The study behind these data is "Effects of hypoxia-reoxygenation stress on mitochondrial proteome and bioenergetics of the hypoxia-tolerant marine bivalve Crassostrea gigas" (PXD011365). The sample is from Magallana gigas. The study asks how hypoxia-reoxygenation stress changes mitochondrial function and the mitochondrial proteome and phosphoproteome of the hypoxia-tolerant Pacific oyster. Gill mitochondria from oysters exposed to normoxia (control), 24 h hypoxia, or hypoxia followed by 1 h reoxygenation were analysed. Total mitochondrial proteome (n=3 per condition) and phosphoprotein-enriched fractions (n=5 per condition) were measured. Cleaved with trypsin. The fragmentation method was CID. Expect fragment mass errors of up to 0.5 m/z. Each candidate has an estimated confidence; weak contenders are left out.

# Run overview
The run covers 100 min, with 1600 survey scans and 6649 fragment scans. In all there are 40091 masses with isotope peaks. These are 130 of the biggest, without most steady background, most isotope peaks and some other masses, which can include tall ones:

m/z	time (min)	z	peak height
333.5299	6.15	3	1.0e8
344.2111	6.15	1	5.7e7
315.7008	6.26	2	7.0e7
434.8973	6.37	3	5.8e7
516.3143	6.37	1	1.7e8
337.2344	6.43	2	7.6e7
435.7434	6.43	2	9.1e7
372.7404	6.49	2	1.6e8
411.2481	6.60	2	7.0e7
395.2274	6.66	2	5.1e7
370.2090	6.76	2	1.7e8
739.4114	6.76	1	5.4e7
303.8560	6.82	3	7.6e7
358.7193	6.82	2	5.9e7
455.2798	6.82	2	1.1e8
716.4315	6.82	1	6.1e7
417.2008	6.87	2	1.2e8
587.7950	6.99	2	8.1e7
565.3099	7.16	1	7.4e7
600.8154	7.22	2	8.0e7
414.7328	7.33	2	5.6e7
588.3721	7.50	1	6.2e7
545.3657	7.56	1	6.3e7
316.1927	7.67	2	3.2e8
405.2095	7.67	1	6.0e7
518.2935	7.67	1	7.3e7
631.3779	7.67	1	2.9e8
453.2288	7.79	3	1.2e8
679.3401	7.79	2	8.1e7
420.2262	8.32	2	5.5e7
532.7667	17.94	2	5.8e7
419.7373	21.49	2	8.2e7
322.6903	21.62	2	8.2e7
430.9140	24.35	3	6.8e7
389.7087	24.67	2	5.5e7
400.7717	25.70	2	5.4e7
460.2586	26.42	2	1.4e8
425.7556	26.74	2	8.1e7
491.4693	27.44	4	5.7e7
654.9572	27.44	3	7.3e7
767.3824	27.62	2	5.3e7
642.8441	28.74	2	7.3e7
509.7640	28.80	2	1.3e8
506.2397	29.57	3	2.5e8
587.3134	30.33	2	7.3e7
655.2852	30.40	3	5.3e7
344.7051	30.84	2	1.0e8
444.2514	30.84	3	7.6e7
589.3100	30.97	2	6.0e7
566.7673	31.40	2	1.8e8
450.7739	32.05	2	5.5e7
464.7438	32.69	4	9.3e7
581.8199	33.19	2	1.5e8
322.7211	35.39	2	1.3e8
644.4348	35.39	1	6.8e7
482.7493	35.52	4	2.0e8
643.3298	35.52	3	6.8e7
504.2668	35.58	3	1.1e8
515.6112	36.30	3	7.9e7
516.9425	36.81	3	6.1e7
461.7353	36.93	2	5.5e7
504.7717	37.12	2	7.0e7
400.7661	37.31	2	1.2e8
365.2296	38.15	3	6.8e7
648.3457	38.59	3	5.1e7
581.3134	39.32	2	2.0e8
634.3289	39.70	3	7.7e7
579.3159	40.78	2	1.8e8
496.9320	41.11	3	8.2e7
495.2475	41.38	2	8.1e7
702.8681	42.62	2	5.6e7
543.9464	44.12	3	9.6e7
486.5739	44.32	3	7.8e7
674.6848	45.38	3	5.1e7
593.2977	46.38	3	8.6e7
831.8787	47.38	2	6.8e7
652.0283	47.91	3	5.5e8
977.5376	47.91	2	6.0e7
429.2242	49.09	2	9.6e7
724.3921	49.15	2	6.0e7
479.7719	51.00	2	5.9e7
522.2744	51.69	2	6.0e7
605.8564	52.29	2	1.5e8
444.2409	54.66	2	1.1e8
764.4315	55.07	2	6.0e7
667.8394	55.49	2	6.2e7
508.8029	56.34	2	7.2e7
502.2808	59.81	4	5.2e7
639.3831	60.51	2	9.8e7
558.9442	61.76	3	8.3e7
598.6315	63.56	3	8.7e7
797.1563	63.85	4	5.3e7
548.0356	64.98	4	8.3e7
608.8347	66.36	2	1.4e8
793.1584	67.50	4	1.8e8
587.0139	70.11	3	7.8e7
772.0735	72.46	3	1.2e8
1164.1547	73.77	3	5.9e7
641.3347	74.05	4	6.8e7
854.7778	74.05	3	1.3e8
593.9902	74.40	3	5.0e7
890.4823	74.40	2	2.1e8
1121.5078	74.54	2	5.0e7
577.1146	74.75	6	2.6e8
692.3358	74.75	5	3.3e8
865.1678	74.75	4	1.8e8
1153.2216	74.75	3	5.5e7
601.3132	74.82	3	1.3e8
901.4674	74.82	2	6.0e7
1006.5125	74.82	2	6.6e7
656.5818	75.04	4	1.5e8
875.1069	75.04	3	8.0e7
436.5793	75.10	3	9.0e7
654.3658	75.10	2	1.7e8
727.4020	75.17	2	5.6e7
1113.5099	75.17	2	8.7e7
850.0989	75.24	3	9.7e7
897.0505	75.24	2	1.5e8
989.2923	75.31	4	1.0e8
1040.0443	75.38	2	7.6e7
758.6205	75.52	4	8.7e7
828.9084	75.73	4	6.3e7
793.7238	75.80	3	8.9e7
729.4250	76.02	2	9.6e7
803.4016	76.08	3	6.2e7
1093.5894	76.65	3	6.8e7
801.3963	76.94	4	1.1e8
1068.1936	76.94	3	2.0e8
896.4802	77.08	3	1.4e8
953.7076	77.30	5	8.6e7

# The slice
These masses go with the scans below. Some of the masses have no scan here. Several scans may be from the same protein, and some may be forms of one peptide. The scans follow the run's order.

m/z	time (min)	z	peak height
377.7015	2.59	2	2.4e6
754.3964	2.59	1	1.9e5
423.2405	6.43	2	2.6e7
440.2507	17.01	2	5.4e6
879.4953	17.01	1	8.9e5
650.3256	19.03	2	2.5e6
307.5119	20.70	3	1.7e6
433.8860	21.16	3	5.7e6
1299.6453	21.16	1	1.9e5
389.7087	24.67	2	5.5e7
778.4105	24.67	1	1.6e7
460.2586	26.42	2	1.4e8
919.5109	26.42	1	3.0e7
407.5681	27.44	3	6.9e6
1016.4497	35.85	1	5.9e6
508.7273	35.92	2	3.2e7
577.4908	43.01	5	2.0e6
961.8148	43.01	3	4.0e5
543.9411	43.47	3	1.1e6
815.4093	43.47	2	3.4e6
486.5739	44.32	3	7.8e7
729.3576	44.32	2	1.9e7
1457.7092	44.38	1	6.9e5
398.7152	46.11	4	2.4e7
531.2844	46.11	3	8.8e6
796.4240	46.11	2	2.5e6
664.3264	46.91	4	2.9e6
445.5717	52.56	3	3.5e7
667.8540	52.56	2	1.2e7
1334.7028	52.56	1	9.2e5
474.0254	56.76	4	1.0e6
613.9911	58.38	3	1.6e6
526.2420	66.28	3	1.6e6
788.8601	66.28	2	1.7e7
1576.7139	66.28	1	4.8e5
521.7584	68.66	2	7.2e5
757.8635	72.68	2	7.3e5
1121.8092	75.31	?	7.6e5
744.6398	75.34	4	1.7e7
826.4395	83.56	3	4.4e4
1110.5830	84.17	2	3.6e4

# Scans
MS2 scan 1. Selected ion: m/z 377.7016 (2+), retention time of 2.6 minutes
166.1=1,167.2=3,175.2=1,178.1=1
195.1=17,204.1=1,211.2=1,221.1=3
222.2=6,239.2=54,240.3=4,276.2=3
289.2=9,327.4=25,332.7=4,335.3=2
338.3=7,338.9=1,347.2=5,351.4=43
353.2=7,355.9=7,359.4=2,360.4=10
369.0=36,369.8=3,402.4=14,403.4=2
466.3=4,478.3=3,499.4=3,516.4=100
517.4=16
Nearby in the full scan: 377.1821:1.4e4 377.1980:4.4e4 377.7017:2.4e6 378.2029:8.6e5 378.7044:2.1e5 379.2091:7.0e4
Fragment ions:
ion	m/z
y5	516.4
b2	239.2
prec-H2O 2+	369.0
y6 2+	327.4
y5 isotope	517.4
y4	402.4
y3	289.2
b3	353.2
b2-NH3	222.2
b4	466.3
b2-H2O	221.1
y5-NH3	499.4
y4 isotope	403.4
y1	175.2
Proposed sequence: THNLGGR
Match probability: 99%
Source protein: Heterogeneous nuclear ribonucleoprotein A/B (CGI_10020922, K1PNI6, Magallana gigas)

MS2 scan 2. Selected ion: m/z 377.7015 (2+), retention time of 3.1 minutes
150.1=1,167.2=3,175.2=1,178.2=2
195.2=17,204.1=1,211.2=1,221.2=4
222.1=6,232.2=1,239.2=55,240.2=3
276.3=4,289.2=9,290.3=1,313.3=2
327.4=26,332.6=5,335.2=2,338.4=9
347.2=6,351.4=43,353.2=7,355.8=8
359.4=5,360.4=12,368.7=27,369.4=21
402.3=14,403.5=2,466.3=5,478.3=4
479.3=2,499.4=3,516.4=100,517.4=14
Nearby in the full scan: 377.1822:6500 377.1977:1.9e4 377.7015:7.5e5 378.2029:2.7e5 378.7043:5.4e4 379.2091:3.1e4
The same precursor as scan 1. The peaks in common include scan 1's b2, b3, b4, y3, y4, y5 and y6 2+.
Fragment ions:
ion	m/z
y5	516.4
b2	239.2
prec-H2O 2+	368.7
y6 2+	327.4
y4	402.3
y5 isotope	517.4
y3	289.2
b3	353.2
b2-NH3	222.1
b4	466.3
b2-H2O	221.2
y5-NH3	499.4
y4 isotope	403.5
y2	232.2
Proposed sequence: THNLGGR
Match probability: 99%
Source protein: Heterogeneous nuclear ribonucleoprotein A/B (CGI_10020922, K1PNI6, Magallana gigas)

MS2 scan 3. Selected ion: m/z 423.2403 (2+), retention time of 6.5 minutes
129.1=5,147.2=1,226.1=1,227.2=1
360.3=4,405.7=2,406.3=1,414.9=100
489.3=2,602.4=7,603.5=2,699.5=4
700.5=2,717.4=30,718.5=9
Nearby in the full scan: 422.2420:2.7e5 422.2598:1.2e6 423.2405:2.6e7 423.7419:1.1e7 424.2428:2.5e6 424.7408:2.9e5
Fragment ions: -
Proposed sequence: unknown

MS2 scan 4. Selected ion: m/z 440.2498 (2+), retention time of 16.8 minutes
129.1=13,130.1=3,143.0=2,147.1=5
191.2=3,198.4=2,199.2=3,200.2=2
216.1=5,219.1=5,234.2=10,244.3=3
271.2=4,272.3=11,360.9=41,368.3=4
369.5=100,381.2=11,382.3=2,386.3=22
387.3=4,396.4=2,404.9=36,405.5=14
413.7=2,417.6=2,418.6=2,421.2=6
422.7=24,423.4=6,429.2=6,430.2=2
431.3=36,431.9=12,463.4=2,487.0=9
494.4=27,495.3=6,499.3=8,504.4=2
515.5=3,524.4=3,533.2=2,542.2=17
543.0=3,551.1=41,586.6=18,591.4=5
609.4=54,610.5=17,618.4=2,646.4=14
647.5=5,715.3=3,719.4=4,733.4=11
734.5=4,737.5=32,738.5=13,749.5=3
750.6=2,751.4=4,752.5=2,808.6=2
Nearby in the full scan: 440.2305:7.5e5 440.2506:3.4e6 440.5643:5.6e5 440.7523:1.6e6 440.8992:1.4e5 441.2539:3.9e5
Fragment ions:
ion	m/z
y6 2+	369.5
y5	609.4
prec-H2O 2+	431.3
y7 2+	404.9
y6	737.5
y4	494.4
b4	386.3
y5 isotope	610.5
b6	646.4
y6 isotope	738.5
b7	733.4
y3	381.2
y2	234.2
b5	499.3
y4 isotope	495.3
y5-H2O	591.4
y1	147.1
y2-H2O	216.1
b6 isotope	647.5
b4 isotope	387.3
y6-H2O	719.4
b3	271.2
b4-H2O	368.3
b7 isotope	734.5
b2	143.0
y3 isotope	382.3
Proposed sequence: AAKDIFSK
Match probability: 99%
Source protein: Voltage-dependent anion-selective channel protein 2 (CGI_10008722, K1QXY2, Magallana gigas)

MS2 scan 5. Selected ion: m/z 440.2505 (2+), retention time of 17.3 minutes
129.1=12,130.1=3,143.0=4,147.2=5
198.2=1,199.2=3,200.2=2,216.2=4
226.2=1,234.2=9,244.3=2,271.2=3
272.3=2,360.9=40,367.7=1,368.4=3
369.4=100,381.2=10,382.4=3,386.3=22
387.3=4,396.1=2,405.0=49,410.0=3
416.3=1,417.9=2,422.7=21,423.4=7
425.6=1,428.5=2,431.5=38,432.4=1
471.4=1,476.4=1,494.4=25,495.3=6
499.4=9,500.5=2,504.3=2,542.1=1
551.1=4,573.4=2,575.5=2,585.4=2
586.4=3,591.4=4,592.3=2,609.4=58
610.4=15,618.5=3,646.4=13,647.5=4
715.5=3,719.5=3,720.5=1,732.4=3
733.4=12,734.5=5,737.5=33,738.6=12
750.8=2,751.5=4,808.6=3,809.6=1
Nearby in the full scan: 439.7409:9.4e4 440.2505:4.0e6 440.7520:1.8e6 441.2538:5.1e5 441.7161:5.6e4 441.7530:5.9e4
The same precursor as scan 4. Recurring here: scan 4's y1, y2, y3, y4, y5, y6, y6 2+ and y7 2+.
Fragment ions:
ion	m/z
y6 2+	369.4
y5	609.4
y7 2+	405.0
prec-H2O 2+	431.5
y6	737.5
y4	494.4
b4	386.3
y5 isotope	610.4
b6	646.4
b7	733.4
y6 isotope	738.6
y3	381.2
y2	234.2
b5	499.4
y4 isotope	495.3
y1	147.2
b7 isotope	734.5
y2-H2O	216.2
y5-H2O	591.4
b4 isotope	387.3
b6 isotope	647.5
y6-H2O	719.5
y3 isotope	382.4
b7-H2O	715.5
b3	271.2
y7	808.6
a6	618.5
b5 isotope	500.5
y7 isotope	809.6
Proposed sequence: AAKDIFSK
Match probability: 99%
Source protein: Voltage-dependent anion-selective channel protein 2 (CGI_10008722, K1QXY2, Magallana gigas)

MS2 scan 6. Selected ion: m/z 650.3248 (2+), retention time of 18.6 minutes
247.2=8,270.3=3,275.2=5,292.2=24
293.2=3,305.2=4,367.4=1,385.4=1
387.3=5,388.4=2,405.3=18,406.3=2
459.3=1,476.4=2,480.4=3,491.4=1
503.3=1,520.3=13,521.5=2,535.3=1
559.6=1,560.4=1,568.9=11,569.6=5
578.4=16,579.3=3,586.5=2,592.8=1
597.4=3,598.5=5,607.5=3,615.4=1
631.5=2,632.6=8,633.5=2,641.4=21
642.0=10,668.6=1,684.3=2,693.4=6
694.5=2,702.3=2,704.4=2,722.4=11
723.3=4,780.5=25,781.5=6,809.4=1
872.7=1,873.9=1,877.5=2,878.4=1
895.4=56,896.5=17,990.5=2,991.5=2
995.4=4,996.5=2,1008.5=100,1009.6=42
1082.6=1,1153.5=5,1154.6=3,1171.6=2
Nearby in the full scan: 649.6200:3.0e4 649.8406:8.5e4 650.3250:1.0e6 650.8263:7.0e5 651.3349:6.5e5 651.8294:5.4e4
Fragment ions:
ion	m/z
y10	1008.5
y9	895.4
y10 isotope	1009.6
y8	780.5
b2	292.2
prec-H2O 2+	641.4
b3	405.3
b8	896.5
y6	578.4
b4	520.3
y11 2+	568.9
b6	722.4
y8 isotope	781.5
y7	693.4
b2-NH3	275.2
b11	1153.5
y3	305.2
b9	995.4
b6 isotope	723.3
b5	607.5
b11 isotope	1154.6
y10-H2O	990.5
y7 isotope	694.5
b3 isotope	406.3
b4 isotope	521.5
b9 isotope	996.5
Proposed sequence: YKIDSDSSVSAK
Match probability: 99%
Source protein: Voltage-dependent anion-selective channel protein 2 (CGI_10008722, K1QXY2, Magallana gigas)

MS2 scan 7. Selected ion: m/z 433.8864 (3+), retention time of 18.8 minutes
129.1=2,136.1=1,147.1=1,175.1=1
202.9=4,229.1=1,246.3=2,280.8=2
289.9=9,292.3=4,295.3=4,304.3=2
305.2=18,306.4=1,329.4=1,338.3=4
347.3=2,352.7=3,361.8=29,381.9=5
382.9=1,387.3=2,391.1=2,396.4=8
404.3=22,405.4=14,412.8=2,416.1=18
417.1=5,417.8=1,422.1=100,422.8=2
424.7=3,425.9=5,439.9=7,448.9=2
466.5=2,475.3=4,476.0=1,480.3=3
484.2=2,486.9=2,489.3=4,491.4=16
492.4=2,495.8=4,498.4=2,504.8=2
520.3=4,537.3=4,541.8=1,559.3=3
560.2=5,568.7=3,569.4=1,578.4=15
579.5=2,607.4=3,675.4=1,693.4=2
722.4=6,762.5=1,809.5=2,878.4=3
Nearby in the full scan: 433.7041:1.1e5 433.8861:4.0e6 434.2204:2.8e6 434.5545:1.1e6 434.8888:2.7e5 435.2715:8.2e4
Same neutral mass as scan 6, at another charge and at about the same time. Shared peaks include scan 6's b2, b4, b5, b6, y3, y6 and y7.
Fragment ions:
ion	m/z
b6 2+	361.8
y4	404.3
y3	305.2
y5	491.4
y6	578.4
y6 2+	289.9
b6	722.4
b9-H2O 2+	489.3
b4	520.3
y7-H2O 2+	338.3
b2	292.3
b5	607.4
y10 2+	504.8
y5 2+	246.3
y6 isotope	579.5
y1-H2O	129.1
b9 2+	498.4
y7 2+	347.3
b7	809.5
y5 isotope	492.4
y7	693.4
Proposed sequence: YKIDSDSSVSAK
Match probability: 99%
Source protein: Voltage-dependent anion-selective channel protein 2 (CGI_10008722, K1QXY2, Magallana gigas)

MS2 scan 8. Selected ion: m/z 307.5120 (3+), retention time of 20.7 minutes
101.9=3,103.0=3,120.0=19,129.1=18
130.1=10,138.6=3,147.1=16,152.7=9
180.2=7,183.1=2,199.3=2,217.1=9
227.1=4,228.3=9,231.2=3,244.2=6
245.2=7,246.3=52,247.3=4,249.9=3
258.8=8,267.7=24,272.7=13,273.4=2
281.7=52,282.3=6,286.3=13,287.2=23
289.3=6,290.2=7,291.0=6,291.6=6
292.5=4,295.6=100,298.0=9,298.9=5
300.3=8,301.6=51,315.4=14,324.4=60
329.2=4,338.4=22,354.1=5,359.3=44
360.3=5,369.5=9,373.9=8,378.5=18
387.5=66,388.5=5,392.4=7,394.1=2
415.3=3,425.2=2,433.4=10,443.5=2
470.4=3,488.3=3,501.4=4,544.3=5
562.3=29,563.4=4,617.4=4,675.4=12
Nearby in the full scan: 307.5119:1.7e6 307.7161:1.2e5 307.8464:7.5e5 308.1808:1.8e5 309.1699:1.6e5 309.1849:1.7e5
Fragment ions:
ion	m/z
y6 2+	387.5
y2	246.3
b4 2+	281.7
prec-H2O 3+	301.6
y3	359.3
b4	562.3
b2-NH3	287.2
b5 2+	338.4
y1-H2O	129.1
y1	147.1
b4-H2O 2+	272.7
b5	675.4
b3	433.4
b3 2+	217.1
y2-H2O	228.3
b2 2+	152.7
b4-H2O	544.3
y3 isotope	360.3
b4 isotope	563.4
y5	617.4
y4	488.3
b3-H2O	415.3
Proposed sequence: FREELVK
Match probability: 75%

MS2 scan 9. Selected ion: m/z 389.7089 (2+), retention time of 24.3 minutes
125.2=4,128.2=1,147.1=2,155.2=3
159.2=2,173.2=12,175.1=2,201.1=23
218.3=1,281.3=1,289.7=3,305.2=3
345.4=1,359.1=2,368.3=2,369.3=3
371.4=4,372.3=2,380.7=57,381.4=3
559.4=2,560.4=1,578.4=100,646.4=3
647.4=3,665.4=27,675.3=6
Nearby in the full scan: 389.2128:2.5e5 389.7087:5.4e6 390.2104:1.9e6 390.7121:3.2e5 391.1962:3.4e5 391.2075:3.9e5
Fragment ions:
ion	m/z
y5	578.4
prec-H2O 2+	380.7
y6	665.4
b2	201.1
a2	173.2
y5 2+	289.7
y6-H2O	647.4
b3-H2O	369.3
y3	305.2
imm W	159.2
y1	147.1
Proposed sequence: LSWSSAK
Match probability: 95%
Source protein: Voltage-dependent anion-selective channel protein 2 (CGI_10008722, K1QXY2, Magallana gigas)

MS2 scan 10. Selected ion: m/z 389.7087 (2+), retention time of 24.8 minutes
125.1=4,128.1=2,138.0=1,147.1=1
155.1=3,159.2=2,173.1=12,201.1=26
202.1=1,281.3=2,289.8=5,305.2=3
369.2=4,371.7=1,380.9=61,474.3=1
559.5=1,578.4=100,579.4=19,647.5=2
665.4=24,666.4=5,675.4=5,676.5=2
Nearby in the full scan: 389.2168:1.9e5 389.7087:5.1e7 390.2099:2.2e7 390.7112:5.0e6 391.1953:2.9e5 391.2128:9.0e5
The same precursor as scan 9. The peaks in common include scan 9's b2, y3, y5, y5 2+ and y6.
Fragment ions:
ion	m/z
y5	578.4
prec-H2O 2+	380.9
b2	201.1
y6	665.4
y5 isotope	579.4
a2	173.1
y6 isotope	666.4
y5 2+	289.8
b3-H2O	369.2
y3	305.2
y6-H2O	647.5
imm W	159.2
Proposed sequence: LSWSSAK
Match probability: 95%
Source protein: Voltage-dependent anion-selective channel protein 2 (CGI_10008722, K1QXY2, Magallana gigas)

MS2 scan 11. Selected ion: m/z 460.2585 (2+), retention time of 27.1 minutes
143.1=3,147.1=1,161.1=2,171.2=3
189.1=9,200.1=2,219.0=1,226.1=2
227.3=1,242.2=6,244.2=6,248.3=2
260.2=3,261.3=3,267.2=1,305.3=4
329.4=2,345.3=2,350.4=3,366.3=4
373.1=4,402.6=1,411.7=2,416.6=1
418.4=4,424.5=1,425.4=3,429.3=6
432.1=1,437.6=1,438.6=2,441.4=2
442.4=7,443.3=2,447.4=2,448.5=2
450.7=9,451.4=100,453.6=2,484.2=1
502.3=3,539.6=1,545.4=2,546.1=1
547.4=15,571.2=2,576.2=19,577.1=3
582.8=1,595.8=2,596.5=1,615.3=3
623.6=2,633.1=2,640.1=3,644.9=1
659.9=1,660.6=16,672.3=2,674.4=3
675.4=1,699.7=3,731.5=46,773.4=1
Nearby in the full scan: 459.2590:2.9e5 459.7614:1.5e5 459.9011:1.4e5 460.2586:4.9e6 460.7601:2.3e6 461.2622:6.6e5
Fragment ions:
ion	m/z
prec-H2O 2+	451.4
y7	731.5
y6	660.6
y5	547.4
b2	189.1
b3-H2O	242.2
y3	305.3
y4	418.4
b6	615.3
b5	502.3
b2-H2O	171.2
b3	260.2
a2	161.1
b7	672.3
Proposed sequence: STALELGTK
Match probability: 99%
Source protein: Voltage-dependent anion-selective channel protein 2 (CGI_10008722, K1QXY2, Magallana gigas)

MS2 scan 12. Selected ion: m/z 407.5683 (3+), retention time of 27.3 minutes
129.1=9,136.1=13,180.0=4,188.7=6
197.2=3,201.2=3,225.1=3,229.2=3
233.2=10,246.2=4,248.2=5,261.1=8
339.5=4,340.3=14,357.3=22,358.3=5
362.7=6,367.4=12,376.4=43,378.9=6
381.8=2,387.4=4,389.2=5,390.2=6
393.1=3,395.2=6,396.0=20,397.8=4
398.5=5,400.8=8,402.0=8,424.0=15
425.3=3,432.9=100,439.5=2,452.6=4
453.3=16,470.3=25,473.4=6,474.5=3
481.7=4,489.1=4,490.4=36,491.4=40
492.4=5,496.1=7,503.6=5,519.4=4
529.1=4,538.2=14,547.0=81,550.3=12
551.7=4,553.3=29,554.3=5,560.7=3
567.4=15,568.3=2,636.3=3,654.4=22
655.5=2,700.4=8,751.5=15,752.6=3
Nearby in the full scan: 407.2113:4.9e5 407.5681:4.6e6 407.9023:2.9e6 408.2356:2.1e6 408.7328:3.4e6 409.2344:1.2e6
Fragment ions:
ion	m/z
y7 2+	432.9
y9 2+	547.0
y3 or y6 2+	376.4
y4	491.4
y8 2+	490.4
b4	470.3
b3	357.3
y5	654.4
b4-NH3	453.3
y6	751.5
b5	567.4
b3-NH3	340.3
imm Y	136.1
b5-NH3	550.3
y6-H2O 2+	367.4
y1-H2O	129.1
prec-H2O 3+	402.0
y4-H2O	473.4
y4 isotope	492.4
y2	248.2
y6 isotope	752.6
b5 isotope	568.3
y5 isotope	655.5
Proposed sequence: KIDLPYDKTK
Match probability: 99%
Source protein: Heterogeneous nuclear ribonucleoprotein A/B (CGI_10020922, K1PNI6, Magallana gigas)

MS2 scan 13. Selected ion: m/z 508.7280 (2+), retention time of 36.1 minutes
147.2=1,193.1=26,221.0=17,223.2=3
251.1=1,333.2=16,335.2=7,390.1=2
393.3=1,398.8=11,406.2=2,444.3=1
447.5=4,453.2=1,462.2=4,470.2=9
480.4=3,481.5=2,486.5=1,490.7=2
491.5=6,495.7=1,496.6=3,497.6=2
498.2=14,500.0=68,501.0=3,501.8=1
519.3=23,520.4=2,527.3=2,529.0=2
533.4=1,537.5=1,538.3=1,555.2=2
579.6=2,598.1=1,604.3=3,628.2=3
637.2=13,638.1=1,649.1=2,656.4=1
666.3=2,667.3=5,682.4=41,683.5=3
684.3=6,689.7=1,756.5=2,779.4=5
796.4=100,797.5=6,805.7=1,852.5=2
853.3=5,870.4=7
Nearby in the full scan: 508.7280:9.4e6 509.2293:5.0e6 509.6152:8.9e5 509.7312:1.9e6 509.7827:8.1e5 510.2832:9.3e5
Fragment ions:
ion	m/z
y6	796.4
prec-H2O 2+	500.0
y5	682.4
a2	193.1
y4	519.3
b2	221.0
y2	333.2
b4	498.2
y6 2+	398.8
a4	470.2
b3	335.2
b7	870.4
b6	684.3
y6 isotope	797.5
y6-NH3	779.4
b6-NH3	667.3
b7-NH3	853.3
y3	462.2
y7 2+	480.4
y5 isotope	683.5
b6-H2O	666.3
y4 isotope	520.4
Proposed sequence: GYNYGEWK
Match probability: 99%
Source protein: Voltage-dependent anion-selective channel protein 2 (CGI_10008722, K1QXY2, Magallana gigas)

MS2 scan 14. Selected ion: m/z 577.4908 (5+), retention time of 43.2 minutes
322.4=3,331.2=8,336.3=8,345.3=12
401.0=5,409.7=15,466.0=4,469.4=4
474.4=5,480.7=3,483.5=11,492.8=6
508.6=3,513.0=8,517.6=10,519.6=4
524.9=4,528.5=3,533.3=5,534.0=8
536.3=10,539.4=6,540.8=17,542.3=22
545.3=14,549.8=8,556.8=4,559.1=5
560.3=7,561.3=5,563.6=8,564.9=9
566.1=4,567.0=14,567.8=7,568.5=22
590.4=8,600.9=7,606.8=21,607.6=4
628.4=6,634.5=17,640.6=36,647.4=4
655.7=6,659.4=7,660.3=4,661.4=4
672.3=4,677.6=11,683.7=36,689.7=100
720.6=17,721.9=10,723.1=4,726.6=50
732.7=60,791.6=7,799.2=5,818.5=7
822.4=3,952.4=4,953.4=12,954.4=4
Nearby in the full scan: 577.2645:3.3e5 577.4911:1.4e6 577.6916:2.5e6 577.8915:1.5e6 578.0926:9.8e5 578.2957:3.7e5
Fragment ions:
ion	m/z
y20 3+	689.7
y21 3+	732.7
y19 3+	640.6
y18 3+	606.8
y6 or y19-H2O 3+	634.5
b8 2+	409.7
y11 2+ or y17-H2O 3+	567.0
b7 2+	345.3
b9 2+	483.5
b15 3+	517.6
b21 3+	721.9
b6	590.4
b3	331.2
b8	818.5
b5	533.3
b7-NH3	672.3
Proposed sequence: TKTDSGVEFTTTGSHSDKGIISGSLETK
Match probability: 98%
Source protein: Voltage-dependent anion-selective channel protein 2 (CGI_10008722, K1QXY2, Magallana gigas)

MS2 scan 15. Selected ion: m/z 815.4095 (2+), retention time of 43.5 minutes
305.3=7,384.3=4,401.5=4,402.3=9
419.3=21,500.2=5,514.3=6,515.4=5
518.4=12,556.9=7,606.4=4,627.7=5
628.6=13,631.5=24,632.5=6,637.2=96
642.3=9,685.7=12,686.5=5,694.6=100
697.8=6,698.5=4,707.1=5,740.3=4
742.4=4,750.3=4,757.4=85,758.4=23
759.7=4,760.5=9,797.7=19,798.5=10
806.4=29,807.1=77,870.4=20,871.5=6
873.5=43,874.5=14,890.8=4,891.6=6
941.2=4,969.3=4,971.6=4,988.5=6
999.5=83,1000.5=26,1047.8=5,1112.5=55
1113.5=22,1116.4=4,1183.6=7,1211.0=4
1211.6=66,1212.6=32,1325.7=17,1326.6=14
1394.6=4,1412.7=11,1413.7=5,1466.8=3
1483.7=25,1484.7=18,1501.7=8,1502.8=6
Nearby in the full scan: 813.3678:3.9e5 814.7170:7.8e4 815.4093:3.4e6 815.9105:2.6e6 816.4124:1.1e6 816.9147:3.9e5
Fragment ions:
ion	m/z
y12 2+	694.6
y11 2+	637.2
b6	757.4
b8	999.5
b10	1211.6
b9	1112.5
y8	873.5
b10 isotope	1212.6
prec-H2O 2+	806.4
b8 isotope	1000.5
b13	1483.7
y6	631.5
b6 isotope	758.4
b9 isotope	1113.5
y4	419.3
b7	870.4
b13 isotope	1484.7
b11	1325.7
y8 isotope	874.5
b11 isotope	1326.6
y5	518.4
b12	1412.7
y7	760.5
b5	642.3
y3	305.3
a10	1183.6
b7 isotope	871.5
b4	514.3
y9	988.5
y6 isotope	632.5
b12 isotope	1413.7
y7-H2O	742.4
b6-NH3	740.3
b12-H2O	1394.6
b13-NH3	1466.8
Proposed sequence: (ac)-AEDRQDLELVNSAK
Match probability: 99%
Source protein: Band 7 domain-containing protein (A0A8W8KSX2, Magallana gigas)

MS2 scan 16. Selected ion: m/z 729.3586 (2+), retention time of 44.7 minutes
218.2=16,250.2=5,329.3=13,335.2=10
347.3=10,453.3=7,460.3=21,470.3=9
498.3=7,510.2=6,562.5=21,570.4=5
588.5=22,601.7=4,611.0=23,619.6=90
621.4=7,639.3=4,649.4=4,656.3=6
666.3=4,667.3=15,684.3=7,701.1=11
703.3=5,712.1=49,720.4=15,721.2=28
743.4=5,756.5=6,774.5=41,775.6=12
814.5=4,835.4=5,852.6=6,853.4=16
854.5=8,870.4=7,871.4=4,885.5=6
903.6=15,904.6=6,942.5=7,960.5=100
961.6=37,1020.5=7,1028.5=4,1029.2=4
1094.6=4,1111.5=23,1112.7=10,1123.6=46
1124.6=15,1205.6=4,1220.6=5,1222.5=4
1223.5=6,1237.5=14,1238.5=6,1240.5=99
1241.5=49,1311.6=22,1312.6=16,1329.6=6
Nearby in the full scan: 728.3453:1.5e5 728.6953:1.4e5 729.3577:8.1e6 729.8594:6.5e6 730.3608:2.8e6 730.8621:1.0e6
Against scan 13, this peptide measures about 441.26 Da heavier. The peaks in common include scan 13's b3, b4, b6 and b7. Shifted by that mass: scan 13's y2 to 774.5 (y6 here), y3 to 903.6 (y7 here), y4 to 960.5 (y8 here), y5 to 1123.6 (y9 here), y6 to 1237.5 (y10 here).
Fragment ions:
ion	m/z
y8	960.5
b10	1240.5
y10 2+	619.6
b10 isotope	1241.5
y9	1123.6
y6	774.5
y8 isotope	961.6
prec-NH3 2+	721.2
b9	1111.5
b11	1311.6
y5	588.5
y4	460.3
y9 2+	562.5
y2	218.2
b7-NH3	853.4
b11 isotope	1312.6
y7	903.6
prec-H2O 2+	720.4
y9 isotope	1124.6
b6-NH3	667.3
y10	1237.5
y3-H2O	329.3
y6 isotope	775.6
y11 2+	701.1
b3	335.2
b9 isotope	1112.7
y3	347.3
a4	470.3
b7-NH3 isotope	854.5
b7	870.4
b4	498.3
y8-H2O	942.5
b6	684.3
b7-H2O	852.6
y7 isotope	904.6
y10 isotope	1238.5
b10-NH3	1223.5
y7-H2O	885.5
y6-H2O	756.5
y10-NH3	1220.6
y5-H2O	570.4
b6-H2O	666.3
b10-H2O	1222.5
b7 isotope	871.4
b9-NH3	1094.6
Proposed sequence: GYNYGEWKLEAK
Match probability: 99%
Source protein: Voltage-dependent anion-selective channel protein 2 (CGI_10008722, K1QXY2, Magallana gigas)

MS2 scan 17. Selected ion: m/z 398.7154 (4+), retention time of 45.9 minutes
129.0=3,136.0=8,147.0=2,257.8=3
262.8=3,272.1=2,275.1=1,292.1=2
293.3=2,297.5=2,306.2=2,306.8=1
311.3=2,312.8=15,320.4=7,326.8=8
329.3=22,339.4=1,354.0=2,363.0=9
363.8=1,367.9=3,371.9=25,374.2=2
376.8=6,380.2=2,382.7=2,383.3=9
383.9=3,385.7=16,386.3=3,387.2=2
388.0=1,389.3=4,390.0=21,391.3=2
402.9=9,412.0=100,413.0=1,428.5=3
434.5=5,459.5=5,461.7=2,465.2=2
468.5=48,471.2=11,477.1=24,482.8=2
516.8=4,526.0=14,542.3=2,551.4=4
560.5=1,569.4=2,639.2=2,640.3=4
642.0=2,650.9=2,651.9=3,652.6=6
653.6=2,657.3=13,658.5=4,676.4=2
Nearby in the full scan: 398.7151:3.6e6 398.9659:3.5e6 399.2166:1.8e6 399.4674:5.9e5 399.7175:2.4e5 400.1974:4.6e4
Fragment ions:
ion	m/z
y7 2+	412.0
y8 2+	468.5
b5 2+	329.3
b6 2+	385.7
y8 3+	312.8
y9 2+	526.0
b5	657.3
b8 2+ or y12-H2O 3+	471.2
y6 2+	383.3
y7-H2O 2+	402.9
y5 2+	326.8
y5	652.6
b5-NH3	640.3
y4	551.4
b5 isotope	658.5
y5 isotope	653.6
Proposed sequence: YKYSDLGLTFKEK
Match probability: 99%
Source protein: Voltage-dependent anion-selective channel protein 2 (CGI_10008722, K1QXY2, Magallana gigas)

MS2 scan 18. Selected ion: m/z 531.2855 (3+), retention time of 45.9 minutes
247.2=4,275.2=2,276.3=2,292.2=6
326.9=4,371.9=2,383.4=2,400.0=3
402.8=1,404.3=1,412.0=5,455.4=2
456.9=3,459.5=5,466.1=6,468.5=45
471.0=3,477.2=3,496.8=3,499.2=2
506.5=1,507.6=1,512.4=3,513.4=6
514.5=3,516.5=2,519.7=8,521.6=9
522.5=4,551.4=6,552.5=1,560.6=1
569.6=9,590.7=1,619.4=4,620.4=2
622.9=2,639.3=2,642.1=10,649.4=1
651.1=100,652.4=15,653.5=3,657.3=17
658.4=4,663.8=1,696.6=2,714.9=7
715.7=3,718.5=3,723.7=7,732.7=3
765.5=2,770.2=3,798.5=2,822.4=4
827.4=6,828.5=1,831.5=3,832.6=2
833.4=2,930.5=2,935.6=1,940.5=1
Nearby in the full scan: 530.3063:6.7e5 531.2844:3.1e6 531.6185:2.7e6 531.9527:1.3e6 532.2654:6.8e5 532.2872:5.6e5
The same neutral mass as scan 17, in a different charge state and at about the same time. Shared peaks include scan 17's b5, y4, y5, y6 2+ and y8 2+.
Fragment ions:
ion	m/z
y11 2+	651.1
y8 2+	468.5
b5	657.3
y5	652.4
y11-H2O 2+	642.1
y10 2+	569.6
b9 2+	521.6
b2	292.2
y4	551.4
b7	827.4
b5 isotope	658.4
y7	822.4
y5 isotope	653.5
y6 2+	383.4
b3	455.4
b5-H2O	639.3
y6	765.5
b8	940.5
b7 isotope	828.5
y4 isotope	552.5
Proposed sequence: YKYSDLGLTFKEK
Match probability: 99%
Source protein: Voltage-dependent anion-selective channel protein 2 (CGI_10008722, K1QXY2, Magallana gigas)

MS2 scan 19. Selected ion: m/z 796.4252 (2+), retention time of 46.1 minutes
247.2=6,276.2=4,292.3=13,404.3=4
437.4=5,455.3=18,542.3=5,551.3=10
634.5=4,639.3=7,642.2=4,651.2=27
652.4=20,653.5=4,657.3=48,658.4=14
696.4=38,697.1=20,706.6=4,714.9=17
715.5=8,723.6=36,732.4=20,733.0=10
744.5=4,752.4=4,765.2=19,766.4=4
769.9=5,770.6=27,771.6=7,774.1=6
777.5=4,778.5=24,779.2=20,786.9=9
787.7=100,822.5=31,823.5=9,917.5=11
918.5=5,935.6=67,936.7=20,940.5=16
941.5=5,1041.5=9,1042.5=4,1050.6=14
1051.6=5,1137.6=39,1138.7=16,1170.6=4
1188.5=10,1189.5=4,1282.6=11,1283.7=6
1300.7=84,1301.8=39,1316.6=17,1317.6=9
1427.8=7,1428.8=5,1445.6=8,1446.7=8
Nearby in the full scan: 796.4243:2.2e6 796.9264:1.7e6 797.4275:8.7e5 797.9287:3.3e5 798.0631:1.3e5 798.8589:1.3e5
Same neutral mass as scan 18, at another charge and at about the same time. Shared peaks include that scan's b2, b3, b5, b8, y4, y5, y7 and y11 2+.
Fragment ions:
ion	m/z
prec-H2O 2+	787.7
y11	1300.7
y8	935.6
b5	657.3
y11 isotope	1301.8
y10	1137.6
b12 2+	723.6
y7	822.5
y11 2+	651.2
y8 isotope	936.7
y5	652.4
b3	455.3
b11	1316.6
b8	940.5
y10 isotope	1138.7
b5 isotope	658.4
y9	1050.6
b2	292.3
y8-H2O	917.5
y11-H2O	1282.6
y4	551.3
b10	1188.5
y7 isotope	823.5
b9	1041.5
b11 isotope	1317.6
b12 isotope	1446.7
b12	1445.6
b12-H2O	1427.8
b5-H2O	639.3
b8 isotope	941.5
y9 isotope	1051.6
b4	542.3
b10 isotope	1189.5
b9 isotope	1042.5
b6-H2O	752.4
y3	404.3
y5-H2O	634.5
y5 isotope	653.5
y2	276.2
b10-H2O	1170.6
Proposed sequence: YKYSDLGLTFKEK
Match probability: 99%
Source protein: Voltage-dependent anion-selective channel protein 2 (CGI_10008722, K1QXY2, Magallana gigas)

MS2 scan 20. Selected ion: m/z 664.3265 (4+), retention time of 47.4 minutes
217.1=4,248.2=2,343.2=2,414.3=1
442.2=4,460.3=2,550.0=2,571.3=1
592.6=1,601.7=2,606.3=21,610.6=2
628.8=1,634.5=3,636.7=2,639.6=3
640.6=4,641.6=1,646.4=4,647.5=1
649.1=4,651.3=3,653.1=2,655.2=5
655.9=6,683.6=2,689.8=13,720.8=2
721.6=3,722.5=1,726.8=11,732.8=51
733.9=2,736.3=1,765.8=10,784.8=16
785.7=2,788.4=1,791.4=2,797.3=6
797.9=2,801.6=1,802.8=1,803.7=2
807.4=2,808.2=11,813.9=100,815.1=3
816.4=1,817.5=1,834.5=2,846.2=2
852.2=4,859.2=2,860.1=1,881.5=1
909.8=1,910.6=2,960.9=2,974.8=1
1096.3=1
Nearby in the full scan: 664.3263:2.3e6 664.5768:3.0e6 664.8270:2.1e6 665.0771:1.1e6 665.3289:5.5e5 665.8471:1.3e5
Compared with scan 14, this peptide measures about 229.14 Da lighter. Recurring here: scan 14's y19 3+, y20 3+ and y21 3+.
Fragment ions:
ion	m/z
y24 3+	813.9
y21 3+	732.8
y23 3+	784.8
y20 3+	689.8
y21-H2O 3+ or y21-NH3 3+	726.8
y22 3+	765.8
b5-H2O	442.2
b2	217.1
y19 3+	640.6
y7	721.6
y6	634.5
b5	460.3
y2	248.2
y7 isotope	722.5
Proposed sequence: TDSGVEFTTTGSHSDKGIISGSLETK
Match probability: 99%
Source protein: Voltage-dependent anion-selective channel protein 2 (CGI_10008722, K1QXY2, Magallana gigas)

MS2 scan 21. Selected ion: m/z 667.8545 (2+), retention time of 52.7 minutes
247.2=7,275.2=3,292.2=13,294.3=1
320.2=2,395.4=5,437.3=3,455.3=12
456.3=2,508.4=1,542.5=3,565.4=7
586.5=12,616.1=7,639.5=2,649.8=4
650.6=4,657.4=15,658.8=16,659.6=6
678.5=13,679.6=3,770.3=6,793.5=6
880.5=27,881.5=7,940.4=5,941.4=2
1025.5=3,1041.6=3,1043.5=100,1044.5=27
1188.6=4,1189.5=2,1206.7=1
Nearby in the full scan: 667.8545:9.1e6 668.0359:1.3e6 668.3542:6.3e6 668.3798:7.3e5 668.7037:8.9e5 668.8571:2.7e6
Relative to scan 18, the neutral mass is about 257.14 Da lighter. Recurring here: scan 18's b2, b3, b5 and b8. Moved by the same mass: scan 18's y5 to 395.4 (y3 here), y6 to 508.4 (y4 here), y7 to 565.4 (y5 here).
Fragment ions:
ion	m/z
y9	1043.5
y9 isotope	1044.5
y8	880.5
prec-H2O 2+	658.8
b5	657.4
b2	292.2
y6	678.5
b3	455.3
y10 2+	586.5
y5	565.4
y8 isotope	881.5
y7	793.5
b6	770.3
b8	940.4
y3	395.4
b10	1188.6
b3-H2O	437.3
b2-NH3	275.2
b9	1041.6
y6 isotope	679.6
b4	542.5
y9-H2O	1025.5
b10 isotope	1189.5
b8 isotope	941.4
b3 isotope	456.3
y4	508.4
Proposed sequence: YKYSDLGLTFK
Match probability: 99%
Source protein: Voltage-dependent anion-selective channel protein 2 (CGI_10008722, K1QXY2, Magallana gigas)

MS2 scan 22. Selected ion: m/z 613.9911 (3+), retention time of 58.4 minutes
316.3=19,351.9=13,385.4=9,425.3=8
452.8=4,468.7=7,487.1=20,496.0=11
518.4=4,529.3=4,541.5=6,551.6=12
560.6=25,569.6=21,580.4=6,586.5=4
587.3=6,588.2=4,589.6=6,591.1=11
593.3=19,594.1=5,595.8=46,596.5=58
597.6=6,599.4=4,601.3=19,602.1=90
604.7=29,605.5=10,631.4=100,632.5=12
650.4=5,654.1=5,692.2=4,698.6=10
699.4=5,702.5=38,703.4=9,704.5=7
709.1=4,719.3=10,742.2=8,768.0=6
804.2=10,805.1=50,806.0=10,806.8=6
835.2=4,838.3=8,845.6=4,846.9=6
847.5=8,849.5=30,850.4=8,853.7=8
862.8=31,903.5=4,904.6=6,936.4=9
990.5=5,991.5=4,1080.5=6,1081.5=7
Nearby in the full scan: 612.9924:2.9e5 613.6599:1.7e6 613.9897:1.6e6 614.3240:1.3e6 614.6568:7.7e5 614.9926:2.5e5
Fragment ions:
ion	m/z
y6	631.4
b11-H2O 2+	596.5
y7	702.5
y8	849.5
y6 2+	316.3
y7 2+	351.9
y6 isotope	632.5
y7 isotope	703.4
y9	936.4
y8 isotope	850.4
y8 2+	425.3
b16 2+	847.5
y9 2+	468.7
b8	904.6
b5	541.5
b12 2+	654.1
y12 2+	650.4
b8 2+	452.8
Proposed sequence: GLKLEFN(deam)TSFAPQTGTK
Match probability: 85%
Other candidates: GLKLEFNTSFAPQTGTK with an M+1 precursor [5%]
Either deamidation, or the instrument picked a heavier isotope.
Source protein: Voltage-dependent anion-selective channel protein 2 (CGI_10008722, K1QXY2, Magallana gigas)

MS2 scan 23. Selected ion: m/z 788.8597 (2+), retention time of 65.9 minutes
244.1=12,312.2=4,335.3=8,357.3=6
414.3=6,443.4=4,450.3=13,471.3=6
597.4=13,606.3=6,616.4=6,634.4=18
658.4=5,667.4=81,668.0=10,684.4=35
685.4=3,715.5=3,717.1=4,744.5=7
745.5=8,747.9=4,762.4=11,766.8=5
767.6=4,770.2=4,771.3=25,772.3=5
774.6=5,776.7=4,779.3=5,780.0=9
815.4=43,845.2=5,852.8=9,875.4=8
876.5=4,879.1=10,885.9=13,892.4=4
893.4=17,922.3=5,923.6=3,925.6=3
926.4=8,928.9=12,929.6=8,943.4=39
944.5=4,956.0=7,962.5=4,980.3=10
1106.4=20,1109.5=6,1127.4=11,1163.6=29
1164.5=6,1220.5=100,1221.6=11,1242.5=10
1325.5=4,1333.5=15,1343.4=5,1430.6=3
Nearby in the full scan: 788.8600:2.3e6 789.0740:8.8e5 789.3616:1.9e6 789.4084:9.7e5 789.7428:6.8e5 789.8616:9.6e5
Fragment ions:
ion	m/z
y11	1220.5
y12 2+	667.4
y7	815.4
y8	943.4
y6	684.4
y10	1163.6
y9	1106.4
b6	634.4
b8	893.4
y12	1333.5
y4	450.3
y5	597.4
b2	244.1
y11 isotope	1221.6
b10	1127.4
b7	762.4
b11	1242.5
b9	980.3
prec-H2O 2+	780.0
b7-NH3	745.5
y8-NH3	926.4
b8-H2O	875.4
y3	335.3
b7-H2O	744.5
b4	414.3
y10 isotope	1164.5
b3	357.3
a6	606.3
b10-H2O	1109.5
b5	471.3
b6-H2O	616.4
b12	1343.4
b9-H2O	962.5
a5	443.4
y8 isotope	944.5
b12-H2O	1325.5
b13	1430.6
y6 isotope	685.4
Proposed sequence: GWLGGYQMSFDTSK
Match probability: 99%
Source protein: Voltage-dependent anion-selective channel protein 2 (CGI_10008722, K1QXY2, Magallana gigas)

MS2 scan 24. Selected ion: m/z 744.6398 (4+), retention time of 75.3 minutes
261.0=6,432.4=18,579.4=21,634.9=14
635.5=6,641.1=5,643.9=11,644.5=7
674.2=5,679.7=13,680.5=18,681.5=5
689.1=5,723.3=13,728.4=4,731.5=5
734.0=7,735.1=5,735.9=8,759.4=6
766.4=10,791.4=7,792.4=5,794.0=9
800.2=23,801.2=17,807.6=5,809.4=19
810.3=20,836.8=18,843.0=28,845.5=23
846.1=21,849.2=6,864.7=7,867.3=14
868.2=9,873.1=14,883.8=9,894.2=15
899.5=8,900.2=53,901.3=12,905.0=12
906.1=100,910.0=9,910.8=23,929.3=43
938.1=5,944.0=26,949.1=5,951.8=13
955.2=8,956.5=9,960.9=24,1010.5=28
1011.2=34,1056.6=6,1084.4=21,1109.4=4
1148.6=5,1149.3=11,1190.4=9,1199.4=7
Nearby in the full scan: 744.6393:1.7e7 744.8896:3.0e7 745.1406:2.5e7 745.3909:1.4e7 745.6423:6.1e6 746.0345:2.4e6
Fragment ions:
ion	m/z
y24 3+	906.1
y24-H2O 3+	900.2
b17 2+	929.3
b18 2+	1010.5
b25 3+	944.0
y16 2+	960.9
y14 2+	845.5
b19 2+	1084.4
y5	579.4
y13 2+	810.3
y7	809.4
y6	680.5
y4	432.4
y23 3+	873.1
b13 2+	679.7
b19 3+	723.3
y16-H2O 2+	951.8
b12 2+	643.9
b20 3+	766.4
y8	956.5
b21-H2O 2+	1190.4
y15 2+	910.0
y25 3+	955.2
b6	644.5
b16 2+	864.7
b21 2+	1199.4
b7	759.4
b10	1056.6
y11 2+	689.1
a7	731.5
y6 isotope	681.5
b20 2+	1148.6
y19 2+	1109.4
Proposed sequence: IFVGKVDPSLTEAEIKEYFETFGEVK
Match probability: 99%
Source protein: Heterogeneous nuclear ribonucleoprotein A/B (CGI_10020922, K1PNI6, Magallana gigas)

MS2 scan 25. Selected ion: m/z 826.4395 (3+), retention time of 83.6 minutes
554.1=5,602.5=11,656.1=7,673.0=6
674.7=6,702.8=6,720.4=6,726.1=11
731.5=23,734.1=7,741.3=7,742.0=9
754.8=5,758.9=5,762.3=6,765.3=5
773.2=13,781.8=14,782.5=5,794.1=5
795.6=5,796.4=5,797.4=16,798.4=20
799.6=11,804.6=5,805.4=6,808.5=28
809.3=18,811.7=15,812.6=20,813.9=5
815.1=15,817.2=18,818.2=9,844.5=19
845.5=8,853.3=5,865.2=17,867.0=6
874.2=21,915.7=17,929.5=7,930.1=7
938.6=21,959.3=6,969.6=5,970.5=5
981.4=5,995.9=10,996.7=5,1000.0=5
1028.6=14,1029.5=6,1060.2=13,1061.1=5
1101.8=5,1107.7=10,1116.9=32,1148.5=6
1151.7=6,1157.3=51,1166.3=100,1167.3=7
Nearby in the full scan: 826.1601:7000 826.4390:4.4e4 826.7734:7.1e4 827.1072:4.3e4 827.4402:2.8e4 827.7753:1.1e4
Fragment ions:
ion	m/z
b20 2+	1166.3
b20-H2O 2+	1157.3
b19 2+	1116.9
b14-H2O 2+	808.5
y6	731.5
b16 2+	938.6
b15 2+	874.2
y7	844.5
y8	915.7
b15-H2O 2+	865.2
y9	1028.6
b18 2+	1060.2
b13-H2O 2+	773.2
y5	602.5
b17 2+	995.9
b19-H2O 2+	1107.7
y7 isotope	845.5
y9 isotope	1029.5
Proposed sequence: EKWNTSNVLFTEIAIEDQLVK
Match probability: 99%
Source protein: Voltage-dependent anion-selective channel protein 2 (CGI_10008722, K1QXY2, Magallana gigas)

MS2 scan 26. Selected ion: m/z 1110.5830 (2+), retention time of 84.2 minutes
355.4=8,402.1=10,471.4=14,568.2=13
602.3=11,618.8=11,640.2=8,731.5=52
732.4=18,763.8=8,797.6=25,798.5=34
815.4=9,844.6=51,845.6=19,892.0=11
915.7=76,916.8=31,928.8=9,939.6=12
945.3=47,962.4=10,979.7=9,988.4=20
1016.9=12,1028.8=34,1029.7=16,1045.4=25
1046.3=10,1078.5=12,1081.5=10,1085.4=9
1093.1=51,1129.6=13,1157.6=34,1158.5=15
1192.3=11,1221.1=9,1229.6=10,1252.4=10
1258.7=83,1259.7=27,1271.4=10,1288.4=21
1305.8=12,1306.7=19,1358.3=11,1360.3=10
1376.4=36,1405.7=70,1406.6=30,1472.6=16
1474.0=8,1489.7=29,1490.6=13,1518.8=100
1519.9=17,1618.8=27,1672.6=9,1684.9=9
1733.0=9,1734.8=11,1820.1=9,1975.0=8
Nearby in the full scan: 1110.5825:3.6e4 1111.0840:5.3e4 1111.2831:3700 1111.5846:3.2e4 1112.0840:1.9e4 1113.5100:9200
Relative to scan 25, this peptide measures about 257.15 Da lighter. Recurring here: scan 25's y5, y6, y7, y8 and y9.
Fragment ions:
ion	m/z
y13	1518.8
y11	1258.7
y8	915.7
y12	1405.7
y6	731.5
y7	844.6
b8-NH3	945.3
b12	1376.4
y9	1028.8
b7-NH3	798.5
y10	1157.6
y8 isotope	916.8
y12 isotope	1406.6
b13	1489.7
y11 isotope	1259.7
b14	1618.8
b7-H2O	797.6
b9-H2O	1045.4
y7 isotope	845.6
y6 isotope	732.4
y13 isotope	1519.9
b13-NH3	1472.6
y9 isotope	1029.7
y10 isotope	1158.5
b13 isotope	1490.6
b11	1305.8
y5	602.3
b10	1192.3
b8	962.4
b3	402.1
b9-H2O isotope	1046.3
b7	815.4
b17	1975.0
Proposed sequence: WNTSNVLFTEIAIEDQLVK
Match probability: 99%
Source protein: Voltage-dependent anion-selective channel protein 2 (CGI_10008722, K1QXY2, Magallana gigas)

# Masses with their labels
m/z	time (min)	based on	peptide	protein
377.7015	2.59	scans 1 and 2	THNLGGR	Heterogeneous nuclear ribonucleoprotein A/B (K1PNI6)
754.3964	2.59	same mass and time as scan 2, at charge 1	THNLGGR	Heterogeneous nuclear ribonucleoprotein A/B (K1PNI6)
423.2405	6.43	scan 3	not assigned	-
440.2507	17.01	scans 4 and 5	AAKDIFSK	Voltage-dependent anion-selective channel protein 2 (K1QXY2)
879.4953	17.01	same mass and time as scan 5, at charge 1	AAKDIFSK	Voltage-dependent anion-selective channel protein 2 (K1QXY2)
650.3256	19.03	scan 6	YKIDSDSSVSAK	Voltage-dependent anion-selective channel protein 2 (K1QXY2)
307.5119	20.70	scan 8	FREELVK (uncertain)	-
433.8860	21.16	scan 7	YKIDSDSSVSAK	Voltage-dependent anion-selective channel protein 2 (K1QXY2)
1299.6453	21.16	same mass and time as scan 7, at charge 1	YKIDSDSSVSAK	Voltage-dependent anion-selective channel protein 2 (K1QXY2)
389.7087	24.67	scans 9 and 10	LSWSSAK	Voltage-dependent anion-selective channel protein 2 (K1QXY2)
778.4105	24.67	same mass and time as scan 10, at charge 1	LSWSSAK	Voltage-dependent anion-selective channel protein 2 (K1QXY2)
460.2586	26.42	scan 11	STALELGTK	Voltage-dependent anion-selective channel protein 2 (K1QXY2)
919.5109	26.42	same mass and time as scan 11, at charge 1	STALELGTK	Voltage-dependent anion-selective channel protein 2 (K1QXY2)
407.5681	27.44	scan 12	KIDLPYDKTK	Heterogeneous nuclear ribonucleoprotein A/B (K1PNI6)
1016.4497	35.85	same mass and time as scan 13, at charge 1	GYNYGEWK	Voltage-dependent anion-selective channel protein 2 (K1QXY2)
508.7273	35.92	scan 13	GYNYGEWK	Voltage-dependent anion-selective channel protein 2 (K1QXY2)
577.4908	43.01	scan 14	TKTDSGVEFTTTGSHSDKGIISGSLETK	Voltage-dependent anion-selective channel protein 2 (K1QXY2)
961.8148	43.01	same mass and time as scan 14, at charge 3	TKTDSGVEFTTTGSHSDKGIISGSLETK	Voltage-dependent anion-selective channel protein 2 (K1QXY2)
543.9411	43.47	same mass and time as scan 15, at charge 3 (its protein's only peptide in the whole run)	(ac)-AEDRQDLELVNSAK	Band 7 domain-containing protein (A0A8W8KSX2) (rests on one peptide)
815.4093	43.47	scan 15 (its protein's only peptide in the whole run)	(ac)-AEDRQDLELVNSAK	Band 7 domain-containing protein (A0A8W8KSX2) (rests on one peptide)
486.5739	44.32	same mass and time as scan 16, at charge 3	GYNYGEWKLEAK	Voltage-dependent anion-selective channel protein 2 (K1QXY2)
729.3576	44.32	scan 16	GYNYGEWKLEAK	Voltage-dependent anion-selective channel protein 2 (K1QXY2)
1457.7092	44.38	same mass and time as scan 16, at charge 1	GYNYGEWKLEAK	Voltage-dependent anion-selective channel protein 2 (K1QXY2)
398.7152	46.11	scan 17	YKYSDLGLTFKEK	Voltage-dependent anion-selective channel protein 2 (K1QXY2)
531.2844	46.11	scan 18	YKYSDLGLTFKEK	Voltage-dependent anion-selective channel protein 2 (K1QXY2)
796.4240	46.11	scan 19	YKYSDLGLTFKEK	Voltage-dependent anion-selective channel protein 2 (K1QXY2)
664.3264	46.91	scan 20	TDSGVEFTTTGSHSDKGIISGSLETK	Voltage-dependent anion-selective channel protein 2 (K1QXY2)
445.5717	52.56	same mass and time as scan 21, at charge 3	YKYSDLGLTFK	Voltage-dependent anion-selective channel protein 2 (K1QXY2)
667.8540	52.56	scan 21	YKYSDLGLTFK	Voltage-dependent anion-selective channel protein 2 (K1QXY2)
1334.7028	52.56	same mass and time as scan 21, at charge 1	YKYSDLGLTFK	Voltage-dependent anion-selective channel protein 2 (K1QXY2)
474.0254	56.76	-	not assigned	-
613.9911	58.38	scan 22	GLKLEFN(deam)TSFAPQTGTK	Voltage-dependent anion-selective channel protein 2 (K1QXY2)
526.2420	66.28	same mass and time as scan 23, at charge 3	GWLGGYQMSFDTSK	Voltage-dependent anion-selective channel protein 2 (K1QXY2)
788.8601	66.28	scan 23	GWLGGYQMSFDTSK	Voltage-dependent anion-selective channel protein 2 (K1QXY2)
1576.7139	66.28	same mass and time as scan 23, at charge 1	GWLGGYQMSFDTSK	Voltage-dependent anion-selective channel protein 2 (K1QXY2)
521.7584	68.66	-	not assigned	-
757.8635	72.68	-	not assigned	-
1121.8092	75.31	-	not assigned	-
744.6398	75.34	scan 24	IFVGKVDPSLTEAEIKEYFETFGEVK	Heterogeneous nuclear ribonucleoprotein A/B (K1PNI6)
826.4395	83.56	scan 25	EKWNTSNVLFTEIAIEDQLVK	Voltage-dependent anion-selective channel protein 2 (K1QXY2)
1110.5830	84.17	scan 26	WNTSNVLFTEIAIEDQLVK	Voltage-dependent anion-selective channel protein 2 (K1QXY2)

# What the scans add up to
- Scans 1, 2, 12 and 24: 3 peptides of Heterogeneous nuclear ribonucleoprotein A/B (CGI_10020922, K1PNI6, Magallana gigas). These scans cover residues 120-126 and 145-180 of its 475 residues.
- Scans 4, 5, 6, 7, 9, 10, 11, 13, 14, 16, 17, 18, 19, 20, 21, 22, 23, 25 and 26: 14 peptides of Voltage-dependent anion-selective channel protein 2 (CGI_10008722, K1QXY2, Magallana gigas). These scans cover residues 48-144, 182-195 and 242-269 of its 316 residues.